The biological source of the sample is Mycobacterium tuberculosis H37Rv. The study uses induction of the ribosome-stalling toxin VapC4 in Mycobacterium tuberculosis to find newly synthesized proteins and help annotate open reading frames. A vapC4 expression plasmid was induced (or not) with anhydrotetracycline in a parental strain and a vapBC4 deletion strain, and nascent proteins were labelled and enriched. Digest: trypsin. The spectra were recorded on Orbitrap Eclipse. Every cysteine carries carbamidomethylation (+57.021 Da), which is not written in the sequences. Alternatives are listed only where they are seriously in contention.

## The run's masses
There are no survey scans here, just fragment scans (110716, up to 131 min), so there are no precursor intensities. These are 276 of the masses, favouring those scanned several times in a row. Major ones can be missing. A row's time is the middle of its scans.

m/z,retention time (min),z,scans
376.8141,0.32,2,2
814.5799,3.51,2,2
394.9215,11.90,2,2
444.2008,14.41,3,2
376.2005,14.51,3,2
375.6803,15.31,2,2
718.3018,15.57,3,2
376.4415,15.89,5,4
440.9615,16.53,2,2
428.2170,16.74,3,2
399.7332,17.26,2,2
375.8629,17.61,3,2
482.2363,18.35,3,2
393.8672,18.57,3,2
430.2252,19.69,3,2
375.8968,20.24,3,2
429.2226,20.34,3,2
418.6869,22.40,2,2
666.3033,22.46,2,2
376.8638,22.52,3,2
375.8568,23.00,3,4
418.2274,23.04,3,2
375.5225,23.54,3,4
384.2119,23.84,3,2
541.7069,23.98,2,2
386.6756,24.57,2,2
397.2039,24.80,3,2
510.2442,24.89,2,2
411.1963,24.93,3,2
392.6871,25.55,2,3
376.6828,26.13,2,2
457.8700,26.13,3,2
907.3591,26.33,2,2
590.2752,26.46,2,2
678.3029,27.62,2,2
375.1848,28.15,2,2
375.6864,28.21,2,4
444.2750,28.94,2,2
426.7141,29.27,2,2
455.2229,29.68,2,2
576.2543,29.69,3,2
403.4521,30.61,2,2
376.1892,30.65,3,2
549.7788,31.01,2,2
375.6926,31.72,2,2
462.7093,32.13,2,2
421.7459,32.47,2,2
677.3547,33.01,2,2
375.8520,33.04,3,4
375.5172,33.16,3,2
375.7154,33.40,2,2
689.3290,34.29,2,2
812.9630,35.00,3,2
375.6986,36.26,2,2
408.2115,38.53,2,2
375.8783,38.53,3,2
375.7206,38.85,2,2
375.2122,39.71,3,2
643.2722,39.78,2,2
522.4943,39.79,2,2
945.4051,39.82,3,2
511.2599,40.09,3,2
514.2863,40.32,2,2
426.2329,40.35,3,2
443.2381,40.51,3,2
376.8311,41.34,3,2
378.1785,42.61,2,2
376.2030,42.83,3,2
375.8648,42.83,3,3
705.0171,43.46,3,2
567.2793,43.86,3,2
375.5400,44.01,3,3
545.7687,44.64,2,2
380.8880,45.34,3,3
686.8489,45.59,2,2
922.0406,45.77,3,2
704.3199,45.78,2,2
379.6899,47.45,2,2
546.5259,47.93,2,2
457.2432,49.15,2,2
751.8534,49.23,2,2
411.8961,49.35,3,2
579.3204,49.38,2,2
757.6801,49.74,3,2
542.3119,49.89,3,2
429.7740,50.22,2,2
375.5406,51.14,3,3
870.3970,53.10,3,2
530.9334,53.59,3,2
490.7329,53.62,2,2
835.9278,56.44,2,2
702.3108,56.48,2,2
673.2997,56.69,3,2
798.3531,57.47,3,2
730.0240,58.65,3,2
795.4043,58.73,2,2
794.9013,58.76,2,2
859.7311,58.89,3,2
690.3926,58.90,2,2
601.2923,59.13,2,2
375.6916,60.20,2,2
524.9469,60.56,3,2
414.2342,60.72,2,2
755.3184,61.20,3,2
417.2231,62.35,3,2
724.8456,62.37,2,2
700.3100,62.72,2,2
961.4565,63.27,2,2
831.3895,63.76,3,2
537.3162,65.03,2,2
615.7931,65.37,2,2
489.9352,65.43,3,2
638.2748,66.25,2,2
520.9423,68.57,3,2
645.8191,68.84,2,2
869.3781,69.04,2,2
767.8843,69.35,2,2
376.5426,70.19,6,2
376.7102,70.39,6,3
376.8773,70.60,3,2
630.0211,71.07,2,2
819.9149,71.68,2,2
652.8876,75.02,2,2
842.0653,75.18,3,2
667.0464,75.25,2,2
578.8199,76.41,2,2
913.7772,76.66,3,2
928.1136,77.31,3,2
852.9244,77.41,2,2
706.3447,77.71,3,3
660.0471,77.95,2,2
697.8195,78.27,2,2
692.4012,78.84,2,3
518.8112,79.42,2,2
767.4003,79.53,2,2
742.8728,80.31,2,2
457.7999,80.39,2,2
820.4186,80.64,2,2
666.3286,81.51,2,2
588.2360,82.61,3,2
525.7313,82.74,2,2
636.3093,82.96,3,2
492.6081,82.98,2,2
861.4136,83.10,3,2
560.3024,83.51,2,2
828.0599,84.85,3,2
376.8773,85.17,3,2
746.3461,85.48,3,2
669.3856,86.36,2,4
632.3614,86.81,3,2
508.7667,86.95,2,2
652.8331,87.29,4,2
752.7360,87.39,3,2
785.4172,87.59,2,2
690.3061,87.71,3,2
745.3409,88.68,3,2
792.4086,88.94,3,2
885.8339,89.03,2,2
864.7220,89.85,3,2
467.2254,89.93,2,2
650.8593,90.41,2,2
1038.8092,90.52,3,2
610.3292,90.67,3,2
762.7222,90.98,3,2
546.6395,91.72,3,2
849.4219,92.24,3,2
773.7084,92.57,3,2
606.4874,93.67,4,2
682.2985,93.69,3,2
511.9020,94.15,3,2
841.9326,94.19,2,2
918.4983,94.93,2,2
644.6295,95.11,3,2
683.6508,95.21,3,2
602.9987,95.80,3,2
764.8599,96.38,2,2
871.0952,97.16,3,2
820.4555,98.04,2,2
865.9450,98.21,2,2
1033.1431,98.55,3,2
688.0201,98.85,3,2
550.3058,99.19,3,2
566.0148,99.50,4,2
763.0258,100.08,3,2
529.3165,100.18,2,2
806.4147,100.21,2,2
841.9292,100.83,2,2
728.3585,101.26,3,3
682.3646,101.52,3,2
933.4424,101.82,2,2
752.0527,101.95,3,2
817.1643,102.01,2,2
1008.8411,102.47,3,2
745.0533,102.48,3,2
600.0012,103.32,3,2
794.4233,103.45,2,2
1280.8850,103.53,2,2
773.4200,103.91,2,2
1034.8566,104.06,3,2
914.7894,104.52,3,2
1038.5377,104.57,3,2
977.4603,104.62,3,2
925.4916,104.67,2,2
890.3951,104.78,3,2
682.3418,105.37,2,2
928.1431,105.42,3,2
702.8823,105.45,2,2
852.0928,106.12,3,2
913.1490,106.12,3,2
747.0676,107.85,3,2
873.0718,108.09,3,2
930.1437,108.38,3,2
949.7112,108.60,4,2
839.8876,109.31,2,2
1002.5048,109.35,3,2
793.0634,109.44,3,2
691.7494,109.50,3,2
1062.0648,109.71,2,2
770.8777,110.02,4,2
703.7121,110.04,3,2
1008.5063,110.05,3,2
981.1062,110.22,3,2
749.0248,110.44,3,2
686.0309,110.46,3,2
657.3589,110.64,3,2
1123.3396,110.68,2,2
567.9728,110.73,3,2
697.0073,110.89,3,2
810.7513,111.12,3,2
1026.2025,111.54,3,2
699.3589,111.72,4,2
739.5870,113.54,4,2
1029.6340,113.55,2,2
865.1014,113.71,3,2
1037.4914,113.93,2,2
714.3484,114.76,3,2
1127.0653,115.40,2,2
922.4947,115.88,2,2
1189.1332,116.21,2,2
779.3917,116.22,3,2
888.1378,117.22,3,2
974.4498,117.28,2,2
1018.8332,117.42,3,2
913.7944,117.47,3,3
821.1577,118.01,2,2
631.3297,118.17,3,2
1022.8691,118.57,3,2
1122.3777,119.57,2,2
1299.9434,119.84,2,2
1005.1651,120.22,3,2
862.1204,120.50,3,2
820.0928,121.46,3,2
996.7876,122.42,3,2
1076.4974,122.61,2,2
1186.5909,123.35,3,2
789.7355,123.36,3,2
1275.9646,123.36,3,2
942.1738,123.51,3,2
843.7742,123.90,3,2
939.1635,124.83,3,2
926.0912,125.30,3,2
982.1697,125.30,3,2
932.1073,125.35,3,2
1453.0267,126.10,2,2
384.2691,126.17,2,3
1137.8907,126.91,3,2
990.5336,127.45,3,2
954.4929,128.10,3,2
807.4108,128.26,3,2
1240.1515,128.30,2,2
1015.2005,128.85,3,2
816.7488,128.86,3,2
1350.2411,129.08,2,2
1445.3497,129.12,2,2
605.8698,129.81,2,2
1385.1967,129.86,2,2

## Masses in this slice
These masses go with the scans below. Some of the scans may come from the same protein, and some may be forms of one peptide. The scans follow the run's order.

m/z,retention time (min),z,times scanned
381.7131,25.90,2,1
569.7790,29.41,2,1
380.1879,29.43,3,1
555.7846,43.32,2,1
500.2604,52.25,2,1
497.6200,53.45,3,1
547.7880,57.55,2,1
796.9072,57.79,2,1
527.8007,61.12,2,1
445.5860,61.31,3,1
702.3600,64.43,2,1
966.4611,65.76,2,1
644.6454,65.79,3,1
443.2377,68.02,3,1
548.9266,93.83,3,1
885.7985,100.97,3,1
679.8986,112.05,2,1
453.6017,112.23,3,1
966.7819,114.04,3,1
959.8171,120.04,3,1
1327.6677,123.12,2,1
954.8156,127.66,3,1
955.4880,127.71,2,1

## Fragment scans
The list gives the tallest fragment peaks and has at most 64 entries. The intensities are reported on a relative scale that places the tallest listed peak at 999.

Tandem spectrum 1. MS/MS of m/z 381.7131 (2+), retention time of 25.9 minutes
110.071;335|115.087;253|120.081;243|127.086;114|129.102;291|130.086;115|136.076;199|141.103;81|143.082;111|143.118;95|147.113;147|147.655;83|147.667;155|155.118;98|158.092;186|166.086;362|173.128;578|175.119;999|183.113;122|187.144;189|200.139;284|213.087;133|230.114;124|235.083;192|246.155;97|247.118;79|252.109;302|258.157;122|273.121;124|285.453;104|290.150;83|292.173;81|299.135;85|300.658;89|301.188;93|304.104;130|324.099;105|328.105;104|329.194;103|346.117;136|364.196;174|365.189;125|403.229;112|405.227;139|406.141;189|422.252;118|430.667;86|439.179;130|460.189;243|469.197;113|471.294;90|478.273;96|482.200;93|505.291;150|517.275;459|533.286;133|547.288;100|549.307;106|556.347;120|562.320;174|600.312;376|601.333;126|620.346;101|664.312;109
Explained peaks: a2 (115.087) | y1-H2O (129.102) | y1-NH3 (130.086) | b2 (143.082) | y1 (147.113) | y2-H2O (200.139) | y3-CH4SO (301.188) | y3 (365.189) | y4 (478.273) | y5 (549.307) | y6-CH4SO (556.347) | y6 (620.346)
Candidate sequences: {"AAAALM(ox)AK": "fairly confident"}
From: DNA-binding transcriptional activator DevR/DosR (devR, P9WMF9)

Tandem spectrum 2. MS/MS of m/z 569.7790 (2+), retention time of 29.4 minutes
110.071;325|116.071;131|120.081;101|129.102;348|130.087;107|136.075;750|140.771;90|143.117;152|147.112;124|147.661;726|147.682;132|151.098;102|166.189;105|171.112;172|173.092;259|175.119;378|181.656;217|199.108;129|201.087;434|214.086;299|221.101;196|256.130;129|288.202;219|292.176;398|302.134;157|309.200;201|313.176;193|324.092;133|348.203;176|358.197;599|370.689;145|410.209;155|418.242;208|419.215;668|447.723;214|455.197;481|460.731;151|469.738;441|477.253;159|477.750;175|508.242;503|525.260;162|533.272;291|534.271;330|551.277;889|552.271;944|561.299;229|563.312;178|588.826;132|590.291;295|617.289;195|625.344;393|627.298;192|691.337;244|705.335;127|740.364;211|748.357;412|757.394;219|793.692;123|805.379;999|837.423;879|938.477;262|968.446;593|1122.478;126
Explained peaks: imm H (110.071) | a2 (173.092) | y1 (175.119) | b2 (201.087) | y2 (288.202) | b3 (302.134) | y5++ (313.176) | y6++ (370.689) | y7-H2O++ (410.209) | y7++ (419.215) | y8-H2O++ (460.731) | y8++ (469.738) | y9-H2O++ (525.260) | y5 (625.344) | y6 (740.364) | y7 (837.423) | y8 (938.477)
Candidate sequences: {"AETPDHAELR": "confident"}
From: Probable PhiRv1 phage protein (Rv1580c, O06610)

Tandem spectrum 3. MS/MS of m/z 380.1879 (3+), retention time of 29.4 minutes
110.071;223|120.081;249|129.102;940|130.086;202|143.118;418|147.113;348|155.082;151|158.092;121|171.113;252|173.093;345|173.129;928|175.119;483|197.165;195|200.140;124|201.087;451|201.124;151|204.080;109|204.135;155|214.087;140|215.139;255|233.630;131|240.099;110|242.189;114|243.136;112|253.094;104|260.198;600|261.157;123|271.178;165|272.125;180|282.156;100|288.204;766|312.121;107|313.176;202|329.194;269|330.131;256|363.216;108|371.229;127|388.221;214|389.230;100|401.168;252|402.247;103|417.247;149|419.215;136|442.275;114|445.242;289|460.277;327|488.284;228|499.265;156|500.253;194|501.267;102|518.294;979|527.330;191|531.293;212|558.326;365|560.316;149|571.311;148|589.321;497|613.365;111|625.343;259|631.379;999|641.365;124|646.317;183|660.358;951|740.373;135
Same neutral mass as scan 2, at another charge and at about the same time. Recurring here: that scan's b2, y1, y2, y5, y5++, y6 and y7++.
Explained peaks: imm H (110.071) | y1-NH3 (158.092) | a2 (173.093) | y1 (175.119) | b2 (201.087) | y2-NH3 (271.178) | y2 (288.204) | y5++ (313.176) | y3 (417.247) | y7++ (419.215) | y4 (488.284) | y5 (625.343) | y6 (740.373)
Candidate sequences: {"AETPDHAELR": "confident"}
From: Probable PhiRv1 phage protein (Rv1580c, O06610)
Probably mixed in: TVLGPSGK [z=2] - y1 (147.113) | b2 (201.124) | y2 (204.135) | b4 (371.229) | y4 (388.221) | y5 (445.242) | y6 (558.326)

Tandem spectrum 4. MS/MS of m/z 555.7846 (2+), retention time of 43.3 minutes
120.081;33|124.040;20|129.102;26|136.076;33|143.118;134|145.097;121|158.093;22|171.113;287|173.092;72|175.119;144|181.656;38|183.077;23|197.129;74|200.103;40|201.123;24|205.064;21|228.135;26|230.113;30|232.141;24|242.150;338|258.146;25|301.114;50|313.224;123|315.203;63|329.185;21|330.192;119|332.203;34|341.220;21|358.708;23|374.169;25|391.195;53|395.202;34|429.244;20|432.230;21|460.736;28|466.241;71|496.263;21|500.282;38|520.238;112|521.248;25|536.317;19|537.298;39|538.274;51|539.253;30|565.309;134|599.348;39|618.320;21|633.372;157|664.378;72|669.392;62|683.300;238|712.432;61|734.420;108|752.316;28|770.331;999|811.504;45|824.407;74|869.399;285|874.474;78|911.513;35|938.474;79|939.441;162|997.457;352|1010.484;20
Explained peaks: imm Y (136.076) | a2 (145.097) | y1-NH3 (158.093) | b2 (173.092) | y1 (175.119) | b3 (230.113) | y6-H2O++ (358.708) | y7-H2O++ (432.230) | y8-H2O++ (460.736) | y4 (536.317) | y5 (633.372) | y6 (734.420) | y8-CH4SO (874.474) | y8 (938.474)
Candidate sequences: {"TAGM(ox)TPYVVR": "confident"}
From: Peptidoglycan endopeptidase RipA (ripA, O53168)
Probably mixed in: TADCVVAGYR [z=2] - y3 (395.202) | y4 (466.241) | y5 (565.309) | y6 (664.378) | y7 (824.407) | y8 (939.441)

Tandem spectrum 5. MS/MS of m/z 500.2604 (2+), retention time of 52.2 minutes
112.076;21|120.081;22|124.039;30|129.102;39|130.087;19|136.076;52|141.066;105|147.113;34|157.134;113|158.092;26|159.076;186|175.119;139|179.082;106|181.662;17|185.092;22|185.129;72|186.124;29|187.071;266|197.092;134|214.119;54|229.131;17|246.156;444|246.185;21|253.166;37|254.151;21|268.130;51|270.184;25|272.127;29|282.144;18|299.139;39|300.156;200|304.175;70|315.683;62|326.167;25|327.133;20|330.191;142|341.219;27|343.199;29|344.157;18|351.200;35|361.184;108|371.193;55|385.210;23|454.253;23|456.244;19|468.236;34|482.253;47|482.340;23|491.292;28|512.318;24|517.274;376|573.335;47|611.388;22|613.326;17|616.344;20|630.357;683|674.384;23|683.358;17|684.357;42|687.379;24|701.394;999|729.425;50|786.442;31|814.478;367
Explained peaks: no ion series assigned
Candidate sequences: unknown

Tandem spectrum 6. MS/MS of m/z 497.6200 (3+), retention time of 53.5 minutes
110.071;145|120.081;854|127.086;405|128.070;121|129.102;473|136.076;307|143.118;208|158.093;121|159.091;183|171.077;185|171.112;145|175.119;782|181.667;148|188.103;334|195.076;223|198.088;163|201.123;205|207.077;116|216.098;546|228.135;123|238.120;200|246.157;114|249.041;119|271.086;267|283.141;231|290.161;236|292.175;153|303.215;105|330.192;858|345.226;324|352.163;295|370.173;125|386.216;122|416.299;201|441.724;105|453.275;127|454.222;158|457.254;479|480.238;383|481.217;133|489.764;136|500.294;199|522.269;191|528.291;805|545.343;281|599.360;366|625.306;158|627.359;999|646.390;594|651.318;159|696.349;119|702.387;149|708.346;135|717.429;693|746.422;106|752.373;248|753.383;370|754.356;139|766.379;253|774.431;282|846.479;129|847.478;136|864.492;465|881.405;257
Explained peaks: imm F (120.081) | y1-NH3 (158.093) | y1 (175.119) | y2 (303.215) | b3 (386.216) | y3 (416.299) | b4 (457.254) | a5 (500.294) | b5 (528.291) | y4 (545.343) | a6 (599.360) | b6 (627.359) | y5 (646.390) | y6 (717.429) | b7 (774.431) | y7-H2O (846.479) | y7-NH3 (847.478) | y7 (864.492)
Candidate sequences: {"RTQAAVFATELKR": "confident"}
From: DNA-binding transcriptional activator DevR/DosR (devR, P9WMF9)

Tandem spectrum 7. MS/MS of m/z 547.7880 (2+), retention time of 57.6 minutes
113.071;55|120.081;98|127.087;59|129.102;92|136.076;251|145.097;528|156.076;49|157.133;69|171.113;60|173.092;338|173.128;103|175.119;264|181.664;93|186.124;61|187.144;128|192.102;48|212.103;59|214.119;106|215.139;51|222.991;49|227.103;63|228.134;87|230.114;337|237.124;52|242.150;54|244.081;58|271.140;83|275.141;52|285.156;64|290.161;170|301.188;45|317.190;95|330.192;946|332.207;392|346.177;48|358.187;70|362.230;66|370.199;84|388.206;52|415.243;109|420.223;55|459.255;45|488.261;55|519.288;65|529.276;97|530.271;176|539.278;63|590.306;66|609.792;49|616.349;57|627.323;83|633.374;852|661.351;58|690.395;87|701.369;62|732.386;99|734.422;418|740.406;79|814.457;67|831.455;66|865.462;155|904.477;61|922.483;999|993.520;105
Against scan 4, this peptide measures about 15.99 Da lighter. The peaks in common include that scan's b2, b3, y1, y5 and y6. Moved by the same mass: that scan's y8 to 922.483.
Explained peaks: imm Y (136.076) | a2 (145.097) | b2 (173.092) | y1 (175.119) | b3-H2O (212.103) | b3 (230.114) | y5++ (317.190) | y9-H2O++ (488.261) | prec-NH3++ (539.278) | y5-NH3 (616.349) | y5 (633.374) | y6 (734.422) | y7 (865.462) | y8-H2O (904.477) | y8 (922.483) | y9 (993.520)
Candidate sequences: {"TAGMTPYVVR": "confident"}
From: Peptidoglycan endopeptidase RipA (ripA, O53168)
Probably mixed in: YTVAAACALR [z=2] - y5 (590.306) | y6 (661.351) | y7 (732.386) | y8 (831.455)

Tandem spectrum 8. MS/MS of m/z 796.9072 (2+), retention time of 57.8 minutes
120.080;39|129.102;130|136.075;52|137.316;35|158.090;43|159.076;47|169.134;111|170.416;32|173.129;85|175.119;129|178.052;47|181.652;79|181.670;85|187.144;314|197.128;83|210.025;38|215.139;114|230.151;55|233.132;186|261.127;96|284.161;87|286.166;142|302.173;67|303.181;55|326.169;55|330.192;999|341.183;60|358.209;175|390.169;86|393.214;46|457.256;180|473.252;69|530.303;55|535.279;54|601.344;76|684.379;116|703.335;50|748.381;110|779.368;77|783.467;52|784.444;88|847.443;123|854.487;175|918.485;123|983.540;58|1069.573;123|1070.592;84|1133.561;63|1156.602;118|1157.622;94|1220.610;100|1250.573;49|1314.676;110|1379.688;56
Explained peaks: y1-NH3 (158.090) | y1 (175.119) | a2 (187.144) | b2-H2O (197.128) | b2 (215.139) | b3-H2O (284.161) | b3 (302.173) | y2 (303.181) | y4 (530.303) | y5 (601.344) | y6-CH4SO (684.379) | y6 (748.381) | y7 (847.443) | y8-CH4SO (854.487) | y8 (918.485) | y10-CH4SO (1069.573) | y10 (1133.561) | y11-CH4SO (1156.602) | y11 (1220.610) | y13-CH4SO (1314.676)
Candidate sequences: {"TLSASSQAVM(ox)ANLQR": "confident"}
From: Peptidoglycan endopeptidase RipA (ripA, O53168)

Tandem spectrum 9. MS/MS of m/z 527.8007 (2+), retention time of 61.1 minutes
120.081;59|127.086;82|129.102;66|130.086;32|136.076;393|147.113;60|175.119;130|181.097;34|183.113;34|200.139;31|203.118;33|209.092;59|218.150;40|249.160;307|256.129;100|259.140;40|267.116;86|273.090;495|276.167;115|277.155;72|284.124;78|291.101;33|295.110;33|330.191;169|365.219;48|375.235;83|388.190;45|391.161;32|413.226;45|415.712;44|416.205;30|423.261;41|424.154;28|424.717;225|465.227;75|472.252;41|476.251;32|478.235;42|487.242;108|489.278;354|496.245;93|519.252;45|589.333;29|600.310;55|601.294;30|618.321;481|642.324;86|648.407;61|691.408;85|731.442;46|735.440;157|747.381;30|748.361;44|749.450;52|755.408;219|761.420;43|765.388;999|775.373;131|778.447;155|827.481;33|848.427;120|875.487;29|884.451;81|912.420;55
Explained peaks: imm F (120.081) | y1-H2O (129.102) | y1-NH3 (130.086) | imm Y (136.076) | y1 (147.113) | a2 (249.160) | b2-H2O (259.140) | b2 (277.155) | y7 (691.408) | y8-NH3 (761.420) | y8 (778.447)
Candidate sequences: {"LYSFAGVGIK": "fairly confident"}
From: Peptidoglycan endopeptidase RipA (ripA, O53168)

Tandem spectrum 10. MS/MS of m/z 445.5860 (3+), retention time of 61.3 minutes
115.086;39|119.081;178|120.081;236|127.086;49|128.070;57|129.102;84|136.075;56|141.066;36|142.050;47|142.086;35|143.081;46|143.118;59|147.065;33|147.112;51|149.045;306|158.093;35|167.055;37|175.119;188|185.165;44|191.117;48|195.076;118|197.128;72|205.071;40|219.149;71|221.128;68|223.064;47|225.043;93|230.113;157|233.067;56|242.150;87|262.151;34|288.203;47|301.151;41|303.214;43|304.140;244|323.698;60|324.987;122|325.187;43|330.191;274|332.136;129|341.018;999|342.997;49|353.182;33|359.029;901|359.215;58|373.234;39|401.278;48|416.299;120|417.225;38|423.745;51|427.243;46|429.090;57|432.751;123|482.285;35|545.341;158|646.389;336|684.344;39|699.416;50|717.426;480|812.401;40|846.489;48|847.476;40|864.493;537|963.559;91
Relative to scan 6, this peptide measures about 156.10 Da lighter. Recurring here: that scan's y1, y2, y3, y4, y5, y6 and y7. Moved by the same mass: scan 6's b3 to 230.113 (b2 here), b4 to 301.151 (b3 here).
Explained peaks: imm F (120.081) | y1-NH3 (158.093) | y1 (175.119) | b2 (230.113) | internal AAV (242.150) | b3 (301.151) | y2 (303.214) | y5++ (323.698) | y6++ (359.215) | y3 (416.299) | y7-H2O++ (423.745) | y7++ (432.751) | y8++ (482.285) | y4 (545.341) | y5 (646.389) | y6-H2O (699.416) | y6 (717.426) | y7-H2O (846.489) | y7 (864.493) | y8 (963.559)
Candidate sequences: {"TQAAVFATELKR": "confident"}
From: DNA-binding transcriptional activator DevR/DosR (devR, P9WMF9)

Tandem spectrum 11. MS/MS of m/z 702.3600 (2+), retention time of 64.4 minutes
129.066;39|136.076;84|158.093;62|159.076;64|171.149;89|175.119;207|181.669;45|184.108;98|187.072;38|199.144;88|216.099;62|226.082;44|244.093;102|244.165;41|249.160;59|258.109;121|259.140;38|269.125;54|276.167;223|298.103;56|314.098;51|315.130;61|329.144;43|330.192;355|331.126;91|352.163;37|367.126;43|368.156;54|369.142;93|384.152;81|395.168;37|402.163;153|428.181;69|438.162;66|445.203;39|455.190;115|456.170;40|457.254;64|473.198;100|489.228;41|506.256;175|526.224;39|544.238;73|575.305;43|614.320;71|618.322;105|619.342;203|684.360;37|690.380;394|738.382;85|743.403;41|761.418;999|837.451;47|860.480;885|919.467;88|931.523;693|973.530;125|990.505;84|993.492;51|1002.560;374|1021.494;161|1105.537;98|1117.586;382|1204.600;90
Explained peaks: y1-NH3 (158.093) | b2 (159.076) | y1 (175.119) | internal DA (187.072) | internal SQ (216.099) | internal QD (244.093) | internal DAA (258.109) | a3 (259.140) | b3-H2O (269.125) | y2 (276.167) | internal QDA (315.130) | internal SQD (331.126) | b4-H2O (384.152) | b4 (402.163) | a5 (445.203) | b5-H2O (455.190) | b5-NH3 (456.170) | b5 (473.198) | y4-NH3 (489.228) | y4 (506.256) | b6-H2O (526.224) | b6 (544.238) | y12-H2O++ (614.320) | y5 (619.342) | y6 (690.380) | y7-H2O (743.403) | y7 (761.418) | y8 (860.480) | y9 (931.523) | y10 (1002.560) | y11 (1117.586)
Candidate sequences: {"ASQDAAVAALTETR": "confident"}
From: Peptidoglycan endopeptidase RipA (ripA, O53168)

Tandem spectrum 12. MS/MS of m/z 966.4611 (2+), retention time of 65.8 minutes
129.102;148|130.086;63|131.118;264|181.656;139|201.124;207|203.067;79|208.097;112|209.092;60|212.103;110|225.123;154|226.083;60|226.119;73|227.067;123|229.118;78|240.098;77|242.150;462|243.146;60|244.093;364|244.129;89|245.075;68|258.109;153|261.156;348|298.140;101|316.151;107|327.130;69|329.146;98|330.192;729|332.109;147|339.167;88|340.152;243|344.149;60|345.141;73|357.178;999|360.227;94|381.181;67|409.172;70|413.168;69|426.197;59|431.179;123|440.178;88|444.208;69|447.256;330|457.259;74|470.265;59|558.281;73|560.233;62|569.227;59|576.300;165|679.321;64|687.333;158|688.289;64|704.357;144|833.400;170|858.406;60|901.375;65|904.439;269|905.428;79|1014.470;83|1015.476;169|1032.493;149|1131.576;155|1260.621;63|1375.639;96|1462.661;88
Explained peaks: y1-H2O (129.102) | y1-NH3 (130.086) | internal LS (201.124) | internal SD (203.067) | b2-NH3 (225.123) | internal DE-H2O (227.067) | internal DL (229.118) | internal EQ-H2O (240.098) | b2 (242.150) | y2-H2O (243.146) | internal QD (244.093) | y2-NH3 (244.129) | internal DE (245.075) | internal EQ (258.109) | y2 (261.156) | internal DLS-H2O (298.140) | internal DLS (316.151) | internal QES-H2O (327.130) | internal QAE (329.146) | internal SDE (332.109) | b3-H2O (339.167) | b3-NH3 (340.152) | internal DEV (344.149) | internal QES (345.141) | b3 (357.178) | y3 (360.227) | internal DLSD (431.179) | y8-NH3++ (444.208) | y4 (447.256) | b4 (470.265) | y5 (576.300) | y12-H2O++ (679.321) | y6-NH3 (687.333) | y6 (704.357) | y7 (833.400) | y8 (904.439) | y9-NH3 (1015.476) | y9 (1032.493) | y10 (1131.576) | y11 (1260.621) | y12 (1375.639) | y13 (1462.661)
Candidate sequences: {"LQDLSDEVQAEQESVNK": "confident"}
From: Peptidoglycan endopeptidase RipA (ripA, O53168)

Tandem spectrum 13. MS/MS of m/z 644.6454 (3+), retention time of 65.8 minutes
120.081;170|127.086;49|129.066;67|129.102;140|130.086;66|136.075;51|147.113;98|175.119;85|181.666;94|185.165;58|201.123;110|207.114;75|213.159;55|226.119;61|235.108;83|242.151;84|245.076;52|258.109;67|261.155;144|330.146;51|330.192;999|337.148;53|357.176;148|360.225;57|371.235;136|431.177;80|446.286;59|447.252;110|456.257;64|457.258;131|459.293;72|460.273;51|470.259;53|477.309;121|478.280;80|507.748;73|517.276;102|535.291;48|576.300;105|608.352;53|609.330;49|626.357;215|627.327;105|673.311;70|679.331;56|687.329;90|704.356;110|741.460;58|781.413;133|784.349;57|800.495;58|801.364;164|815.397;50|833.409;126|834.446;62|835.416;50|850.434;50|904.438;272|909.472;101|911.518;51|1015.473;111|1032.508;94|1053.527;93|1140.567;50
The same neutral mass as scan 12, at another charge and at about the same time. Recurring here: that scan's y2, y3, y4, y5, y6, y7, y8 and y9.
Explained peaks: y1-H2O (129.102) | y1-NH3 (130.086) | y1 (147.113) | b2 (242.151) | y2 (261.155) | b3 (357.176) | y3 (360.225) | internal DLSD (431.177) | y4 (447.252) | b4 (470.259) | y9-H2O++ (507.748) | y5 (576.300) | y6-NH3 (687.329) | y6 (704.356) | b7-NH3 (784.349) | b7 (801.364) | y7-H2O (815.397) | y7 (833.409) | y8 (904.438) | y9-NH3 (1015.473) | y9 (1032.508)
Candidate sequences: {"LQDLSDEVQAEQESVNK": "confident"}
From: Peptidoglycan endopeptidase RipA (ripA, O53168)

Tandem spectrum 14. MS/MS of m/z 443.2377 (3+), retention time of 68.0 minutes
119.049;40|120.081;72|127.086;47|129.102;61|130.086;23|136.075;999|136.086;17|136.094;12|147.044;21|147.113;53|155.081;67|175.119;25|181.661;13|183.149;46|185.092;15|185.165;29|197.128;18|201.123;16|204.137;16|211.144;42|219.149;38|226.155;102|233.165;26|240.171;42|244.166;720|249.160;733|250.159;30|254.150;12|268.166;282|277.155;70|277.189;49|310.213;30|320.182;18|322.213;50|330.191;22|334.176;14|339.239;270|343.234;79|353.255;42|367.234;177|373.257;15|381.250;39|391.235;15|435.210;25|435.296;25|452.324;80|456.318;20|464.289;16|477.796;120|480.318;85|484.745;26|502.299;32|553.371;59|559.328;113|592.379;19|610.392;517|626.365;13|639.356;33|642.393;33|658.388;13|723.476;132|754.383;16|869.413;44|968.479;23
Explained peaks: imm F (120.081) | y1 (175.119) | a2 (219.149) | y5++ (320.182) | y3 (373.257) | y7++ (435.210) | y8++ (484.745) | y4 (502.299) | y5 (639.356) | y6 (754.383) | y7 (869.413) | y8 (968.479)
Candidate sequences: {"VFLVDDHEVVR": "fairly confident"}
From: DNA-binding transcriptional activator DevR/DosR (devR, P9WMF9)
Probably mixed in: YLGPLVPK [z=2] - y1 (147.113) | y2 (244.166) | b2 (277.155) | b3 (334.176) | y3 (343.234) | y4 (456.318) | y5 (553.371) | y6 (610.392) | y7 (723.476)

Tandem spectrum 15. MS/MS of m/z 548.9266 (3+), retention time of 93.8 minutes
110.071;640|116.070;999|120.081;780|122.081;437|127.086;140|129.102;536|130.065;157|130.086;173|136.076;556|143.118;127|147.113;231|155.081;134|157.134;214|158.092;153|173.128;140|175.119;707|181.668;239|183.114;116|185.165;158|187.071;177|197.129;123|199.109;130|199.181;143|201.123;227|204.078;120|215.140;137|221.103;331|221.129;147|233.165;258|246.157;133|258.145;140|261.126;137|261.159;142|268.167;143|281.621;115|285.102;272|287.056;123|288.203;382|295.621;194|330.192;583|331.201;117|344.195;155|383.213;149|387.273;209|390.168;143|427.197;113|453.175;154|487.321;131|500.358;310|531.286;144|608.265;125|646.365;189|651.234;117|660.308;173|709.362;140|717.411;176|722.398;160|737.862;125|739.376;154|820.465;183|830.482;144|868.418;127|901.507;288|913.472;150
Explained peaks: no ion series assigned
Candidate sequences: not identified

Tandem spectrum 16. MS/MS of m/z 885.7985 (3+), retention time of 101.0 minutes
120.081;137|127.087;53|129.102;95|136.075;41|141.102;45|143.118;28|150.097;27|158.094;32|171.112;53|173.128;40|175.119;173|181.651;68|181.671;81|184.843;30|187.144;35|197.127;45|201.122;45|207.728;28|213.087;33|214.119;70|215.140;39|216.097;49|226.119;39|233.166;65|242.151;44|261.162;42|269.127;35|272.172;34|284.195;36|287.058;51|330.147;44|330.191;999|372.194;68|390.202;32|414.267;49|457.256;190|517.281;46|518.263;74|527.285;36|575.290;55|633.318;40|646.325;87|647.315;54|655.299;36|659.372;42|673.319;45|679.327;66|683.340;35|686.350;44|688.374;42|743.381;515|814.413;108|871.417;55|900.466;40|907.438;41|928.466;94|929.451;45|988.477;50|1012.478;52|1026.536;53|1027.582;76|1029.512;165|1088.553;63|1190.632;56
Explained peaks: imm F (120.081) | y1-NH3 (158.094) | y1 (175.119) | internal AGS (216.097) | internal PAG (226.119) | a2 (233.166) | b2 (261.162) | internal LGI (284.195) | y8++ (372.194) | b3 (390.202) | b4 (518.263) | y6 (575.290) | y7 (646.325) | b6 (688.374) | y8 (743.381) | y9 (814.413) | y18++ (871.417) | y10 (928.466) | y11-NH3 (1012.478) | y11 (1029.512)
Candidate sequences: {"FLEQLGILQPTDTGITNAPAGSAQGR": "fairly confident"}
From: Peptidoglycan endopeptidase RipA (ripA, O53168)

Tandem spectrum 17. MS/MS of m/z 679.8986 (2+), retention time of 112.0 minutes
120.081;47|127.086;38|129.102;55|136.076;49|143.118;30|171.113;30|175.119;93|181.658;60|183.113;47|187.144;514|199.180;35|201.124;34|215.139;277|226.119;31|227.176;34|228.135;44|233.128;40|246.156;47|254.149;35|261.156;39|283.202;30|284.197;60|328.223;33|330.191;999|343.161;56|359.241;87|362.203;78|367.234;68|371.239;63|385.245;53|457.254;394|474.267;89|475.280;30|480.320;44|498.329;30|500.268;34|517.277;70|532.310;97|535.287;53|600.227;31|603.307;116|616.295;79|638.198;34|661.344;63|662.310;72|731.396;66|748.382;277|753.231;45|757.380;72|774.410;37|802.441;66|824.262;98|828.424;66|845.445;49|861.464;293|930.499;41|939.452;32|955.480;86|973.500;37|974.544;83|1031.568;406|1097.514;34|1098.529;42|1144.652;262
Explained peaks: y1-H2O (129.102) | internal LG-CO (143.118) | internal LG (171.113) | internal LS-H2O (183.113) | a2 (187.144) | internal LL-CO (199.180) | internal LS (201.124) | b2 (215.139) | internal LL (227.176) | y2 (261.156) | internal LLG (284.197) | b3 (328.223) | y3 (362.203) | b4-H2O (367.234) | b4 (385.245) | y4 (475.280) | b5-H2O (480.320) | b5 (498.329) | y5 (532.310) | y6 (661.344) | y7 (748.382) | y8 (861.464) | y9 (974.544) | y10 (1031.568) | y11 (1144.652)
Candidate sequences: {"TLLGLLSEGLTNK": "confident"}
From: DNA-binding transcriptional activator DevR/DosR (devR, P9WMF9)

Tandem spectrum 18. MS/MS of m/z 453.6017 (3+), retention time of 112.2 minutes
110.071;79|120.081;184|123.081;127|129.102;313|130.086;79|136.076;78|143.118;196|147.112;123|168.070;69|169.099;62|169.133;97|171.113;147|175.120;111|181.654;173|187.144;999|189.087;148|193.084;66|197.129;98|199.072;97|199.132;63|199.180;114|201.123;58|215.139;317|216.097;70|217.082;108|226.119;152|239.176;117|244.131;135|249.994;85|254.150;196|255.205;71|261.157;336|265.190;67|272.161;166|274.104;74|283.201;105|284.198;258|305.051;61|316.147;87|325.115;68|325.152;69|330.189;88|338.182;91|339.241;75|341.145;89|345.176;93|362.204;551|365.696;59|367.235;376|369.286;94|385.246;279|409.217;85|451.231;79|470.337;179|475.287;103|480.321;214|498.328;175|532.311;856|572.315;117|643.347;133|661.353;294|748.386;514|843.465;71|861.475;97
Same neutral mass as scan 17, in a different charge state and at about the same time. The peaks in common include that scan's b5, y2, y3, y4, y5, y6, y7 and y8.
Explained peaks: y1-H2O (129.102) | y1-NH3 (130.086) | internal LG-CO (143.118) | y1 (147.112) | internal LG (171.113) | a2 (187.144) | internal SE-CO (189.087) | b2-H2O (197.129) | internal SE-H2O (199.072) | internal LS (201.123) | b2 (215.139) | internal TN (216.097) | internal SE (217.082) | y2-NH3 (244.131) | internal GLT-H2O (254.150) | y2 (261.157) | internal GLT (272.161) | internal SEG (274.104) | internal LLG (284.198) | y3-NH3 (345.176) | y3 (362.204) | y7-H2O++ (365.696) | b4-H2O (367.235) | b4 (385.246) | a5 (470.337) | y4 (475.287) | b5-H2O (480.321) | b5 (498.328) | y5 (532.311) | y6-H2O (643.347) | y6 (661.353) | y7 (748.386) | y8-H2O (843.465) | y8 (861.475)
Candidate sequences: {"TLLGLLSEGLTNK": "fairly confident"}
From: DNA-binding transcriptional activator DevR/DosR (devR, P9WMF9)

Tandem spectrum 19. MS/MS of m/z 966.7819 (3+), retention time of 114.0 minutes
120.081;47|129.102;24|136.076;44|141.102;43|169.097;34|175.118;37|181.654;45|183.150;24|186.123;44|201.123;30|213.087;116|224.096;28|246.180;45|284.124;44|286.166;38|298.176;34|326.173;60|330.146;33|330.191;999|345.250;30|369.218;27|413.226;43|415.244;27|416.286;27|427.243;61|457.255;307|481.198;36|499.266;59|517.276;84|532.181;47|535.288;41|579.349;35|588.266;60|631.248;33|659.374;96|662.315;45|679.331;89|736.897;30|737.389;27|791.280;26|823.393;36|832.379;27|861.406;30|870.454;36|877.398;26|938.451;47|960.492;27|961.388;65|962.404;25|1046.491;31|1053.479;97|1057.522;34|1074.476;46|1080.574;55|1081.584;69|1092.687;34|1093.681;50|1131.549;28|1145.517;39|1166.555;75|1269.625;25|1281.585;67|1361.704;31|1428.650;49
Explained peaks: imm F (120.081) | y1-H2O (129.102) | imm Y (136.076) | y2 (246.180) | internal APD (284.124) | internal PDI (326.173) | y3 (345.250) | y4 (416.286) | b5 (532.181) | y5 (579.349) | internal PDIFD (588.266) | b6 (631.248) | b7 (791.280) | y15++ (877.398) | y8 (938.451) | b9 (961.388) | y9 (1053.479) | b10 (1074.476) | b11 (1145.517) | y10 (1166.555) | y11 (1281.585) | y12 (1428.650)
Candidate sequences: {"CEGNAVCLGIAPDIFDLDDEDYAVVK": "confident"}
From: Ferredoxin (fdxD, I6X7H4)

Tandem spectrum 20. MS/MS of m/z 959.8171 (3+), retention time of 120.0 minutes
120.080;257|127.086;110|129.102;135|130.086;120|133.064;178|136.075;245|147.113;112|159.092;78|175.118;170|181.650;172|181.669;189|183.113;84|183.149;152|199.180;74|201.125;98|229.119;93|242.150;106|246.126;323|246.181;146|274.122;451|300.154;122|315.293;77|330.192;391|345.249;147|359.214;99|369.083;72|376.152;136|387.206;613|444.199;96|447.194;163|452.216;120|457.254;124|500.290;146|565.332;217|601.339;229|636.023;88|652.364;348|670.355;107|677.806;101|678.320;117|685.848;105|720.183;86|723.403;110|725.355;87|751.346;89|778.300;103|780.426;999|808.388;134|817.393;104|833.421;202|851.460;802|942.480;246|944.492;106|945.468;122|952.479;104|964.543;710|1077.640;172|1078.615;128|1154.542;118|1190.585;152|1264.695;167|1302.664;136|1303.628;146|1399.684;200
Explained peaks: y1-H2O (129.102) | y1-NH3 (130.086) | imm Y (136.075) | y1 (147.113) | internal LD-CO (201.125) | internal LD (229.119) | internal LAG (242.150) | a2 (246.126) | y2 (246.181) | b2 (274.122) | internal LDA (300.154) | y3 (345.249) | a3 (359.214) | internal M(ox)LD (376.152) | b3 (387.206) | internal AM(ox)LD (447.194) | b4 (500.290) | y5 (565.332) | b5 (601.339) | y6 (652.364) | b6-H2O (670.355) | y7 (723.403) | y8 (780.426) | b7-H2O (833.421) | y9 (851.460) | b8 (952.479) | y10 (964.543) | y11 (1077.640) | b10 (1154.542) | y25++ (1302.664)
Candidate sequences: {"CLILTSYTSDEAM(ox)LDAILAGASGYVVK": "confident"}
From: DNA-binding transcriptional activator DevR/DosR (devR, P9WMF9)

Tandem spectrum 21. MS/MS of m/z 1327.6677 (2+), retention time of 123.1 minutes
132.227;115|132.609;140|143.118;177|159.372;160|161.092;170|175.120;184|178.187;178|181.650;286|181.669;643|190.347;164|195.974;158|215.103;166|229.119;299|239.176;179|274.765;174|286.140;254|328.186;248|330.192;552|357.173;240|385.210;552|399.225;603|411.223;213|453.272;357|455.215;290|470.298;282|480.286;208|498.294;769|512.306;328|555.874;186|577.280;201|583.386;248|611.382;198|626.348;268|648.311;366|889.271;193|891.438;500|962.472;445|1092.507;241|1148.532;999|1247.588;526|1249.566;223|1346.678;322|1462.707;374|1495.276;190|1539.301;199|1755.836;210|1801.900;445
Explained peaks: a2 (143.118) | y1 (175.120) | internal VGE (286.140) | internal LVD (328.186) | b4 (385.210) | internal DLLG (399.225) | internal DPEL (455.215) | a5 (470.298) | b5-H2O (480.286) | b5 (498.294) | y5 (577.280) | a6 (583.386) | b6 (611.382) | y6 (648.311) | y9 (891.438) | y10 (962.472) | y12 (1148.532) | y13 (1247.588) | y14 (1346.678)
Candidate sequences: {"GLVDLLGADPELDVVGEAGSVAEAMAR": "fairly confident"}
From: DNA-binding transcriptional activator DevR/DosR (devR, P9WMF9)

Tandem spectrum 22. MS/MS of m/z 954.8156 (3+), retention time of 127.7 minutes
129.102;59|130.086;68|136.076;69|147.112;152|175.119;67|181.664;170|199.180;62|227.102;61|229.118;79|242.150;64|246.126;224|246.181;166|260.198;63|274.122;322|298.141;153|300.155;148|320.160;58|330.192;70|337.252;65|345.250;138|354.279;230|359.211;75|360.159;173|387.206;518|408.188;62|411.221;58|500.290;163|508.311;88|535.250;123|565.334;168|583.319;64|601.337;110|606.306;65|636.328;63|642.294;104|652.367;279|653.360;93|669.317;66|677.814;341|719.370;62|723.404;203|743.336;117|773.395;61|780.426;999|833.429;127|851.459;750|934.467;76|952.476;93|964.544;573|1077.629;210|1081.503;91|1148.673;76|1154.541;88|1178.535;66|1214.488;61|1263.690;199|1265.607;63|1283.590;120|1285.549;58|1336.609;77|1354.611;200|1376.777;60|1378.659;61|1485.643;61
Explained peaks: y1-H2O (129.102) | y1-NH3 (130.086) | imm Y (136.076) | y1 (147.112) | internal LD (229.118) | internal LAG (242.150) | a2 (246.126) | y2 (246.181) | b2 (274.122) | internal LDA (300.155) | internal GYV (320.160) | y3 (345.250) | a3 (359.211) | internal MLD (360.159) | b3 (387.206) | b4 (500.290) | y4 (508.311) | y5 (565.334) | b5 (601.337) | y6 (652.367) | y7 (723.404) | y8 (780.426) | b7-H2O (833.429) | y9 (851.459) | b8-H2O (934.467) | b8 (952.476) | y10 (964.544) | y11 (1077.629) | y12 (1148.673) | b10 (1154.541) | y13 (1263.690) | b11 (1283.590) | b12-H2O (1336.609) | b12 (1354.611) | y14 (1376.777)
Candidate sequences: {"CLILTSYTSDEAMLDAILAGASGYVVK at M+1": "confident"}
From: DNA-binding transcriptional activator DevR/DosR (devR, P9WMF9)

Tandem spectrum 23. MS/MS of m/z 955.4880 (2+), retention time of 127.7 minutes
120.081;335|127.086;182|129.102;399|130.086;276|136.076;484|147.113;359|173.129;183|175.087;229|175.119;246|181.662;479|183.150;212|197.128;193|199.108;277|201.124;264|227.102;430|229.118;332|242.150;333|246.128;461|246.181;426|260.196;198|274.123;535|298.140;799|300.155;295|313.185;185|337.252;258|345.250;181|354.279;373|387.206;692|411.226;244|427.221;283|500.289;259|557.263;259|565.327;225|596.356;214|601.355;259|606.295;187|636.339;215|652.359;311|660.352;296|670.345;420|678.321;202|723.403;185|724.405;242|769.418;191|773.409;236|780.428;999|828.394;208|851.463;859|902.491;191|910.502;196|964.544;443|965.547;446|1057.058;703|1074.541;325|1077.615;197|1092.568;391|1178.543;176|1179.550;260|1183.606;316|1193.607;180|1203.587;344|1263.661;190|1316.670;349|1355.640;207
Compared with scan 20, the neutral mass is about 967.47 Da lighter. Recurring here: scan 20's y2, y3, y5, y6, y7, y8, y9 and y10.
Explained peaks: y1-H2O (129.102) | y1-NH3 (130.086) | imm Y (136.076) | y1 (147.113) | internal LAG (242.150) | y2 (246.181) | internal LDA (300.155) | internal LAGA (313.185) | y3 (345.250) | y5 (565.327) | y6 (652.359) | y7 (723.403) | y8 (780.428) | y9 (851.463) | y10 (964.544) | y10 isotope (965.547)
Candidate sequences: {"SDEAMLDAILAGASGYVVK": "fairly confident"}
From: DNA-binding transcriptional activator DevR/DosR (devR, P9WMF9)

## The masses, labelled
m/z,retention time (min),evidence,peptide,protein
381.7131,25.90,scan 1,AAAALM(ox)AK,devR
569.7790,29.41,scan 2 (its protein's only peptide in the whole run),AETPDHAELR,Probable PhiRv1 phage protein (O06610) (rests on one peptide)
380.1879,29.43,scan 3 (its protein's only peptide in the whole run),AETPDHAELR,Probable PhiRv1 phage protein (O06610) (rests on one peptide)
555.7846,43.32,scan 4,TAGM(ox)TPYVVR,ripA
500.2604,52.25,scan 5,unknown,-
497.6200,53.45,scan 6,RTQAAVFATELKR,devR
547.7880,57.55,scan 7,TAGMTPYVVR,ripA
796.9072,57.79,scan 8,TLSASSQAVM(ox)ANLQR,ripA
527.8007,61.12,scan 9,LYSFAGVGIK,ripA
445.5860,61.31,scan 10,TQAAVFATELKR,devR
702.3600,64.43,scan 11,ASQDAAVAALTETR,ripA
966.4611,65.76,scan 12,LQDLSDEVQAEQESVNK,ripA
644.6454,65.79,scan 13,LQDLSDEVQAEQESVNK,ripA
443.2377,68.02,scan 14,VFLVDDHEVVR,devR
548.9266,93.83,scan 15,unknown,-
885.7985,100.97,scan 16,FLEQLGILQPTDTGITNAPAGSAQGR,ripA
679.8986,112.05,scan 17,TLLGLLSEGLTNK,devR
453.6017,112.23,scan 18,TLLGLLSEGLTNK,devR
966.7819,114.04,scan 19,CEGNAVCLGIAPDIFDLDDEDYAVVK,fdxD
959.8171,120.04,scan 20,CLILTSYTSDEAM(ox)LDAILAGASGYVVK,devR
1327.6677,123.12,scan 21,GLVDLLGADPELDVVGEAGSVAEAMAR,devR
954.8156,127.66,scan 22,CLILTSYTSDEAMLDAILAGASGYVVK at M+1,devR
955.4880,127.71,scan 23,SDEAMLDAILAGASGYVVK,devR

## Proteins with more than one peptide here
- Scans 1, 6, 10, 14, 17, 18, 20, 21, 22 and 23: 8 peptides of DNA-binding transcriptional activator DevR/DosR (devR, P9WMF9). These scans cover residues 4-14, 16-42, 78-104, 129-136, 156-168 and 197-209 of its 217 residues.
- Scans 4, 7, 8, 9, 11, 12, 13 and 16: 6 peptides of Peptidoglycan endopeptidase RipA (ripA, O53168). These scans cover residues 60-76, 150-164, 192-205, 308-333, 388-397 and 459-468 of its 472 residues.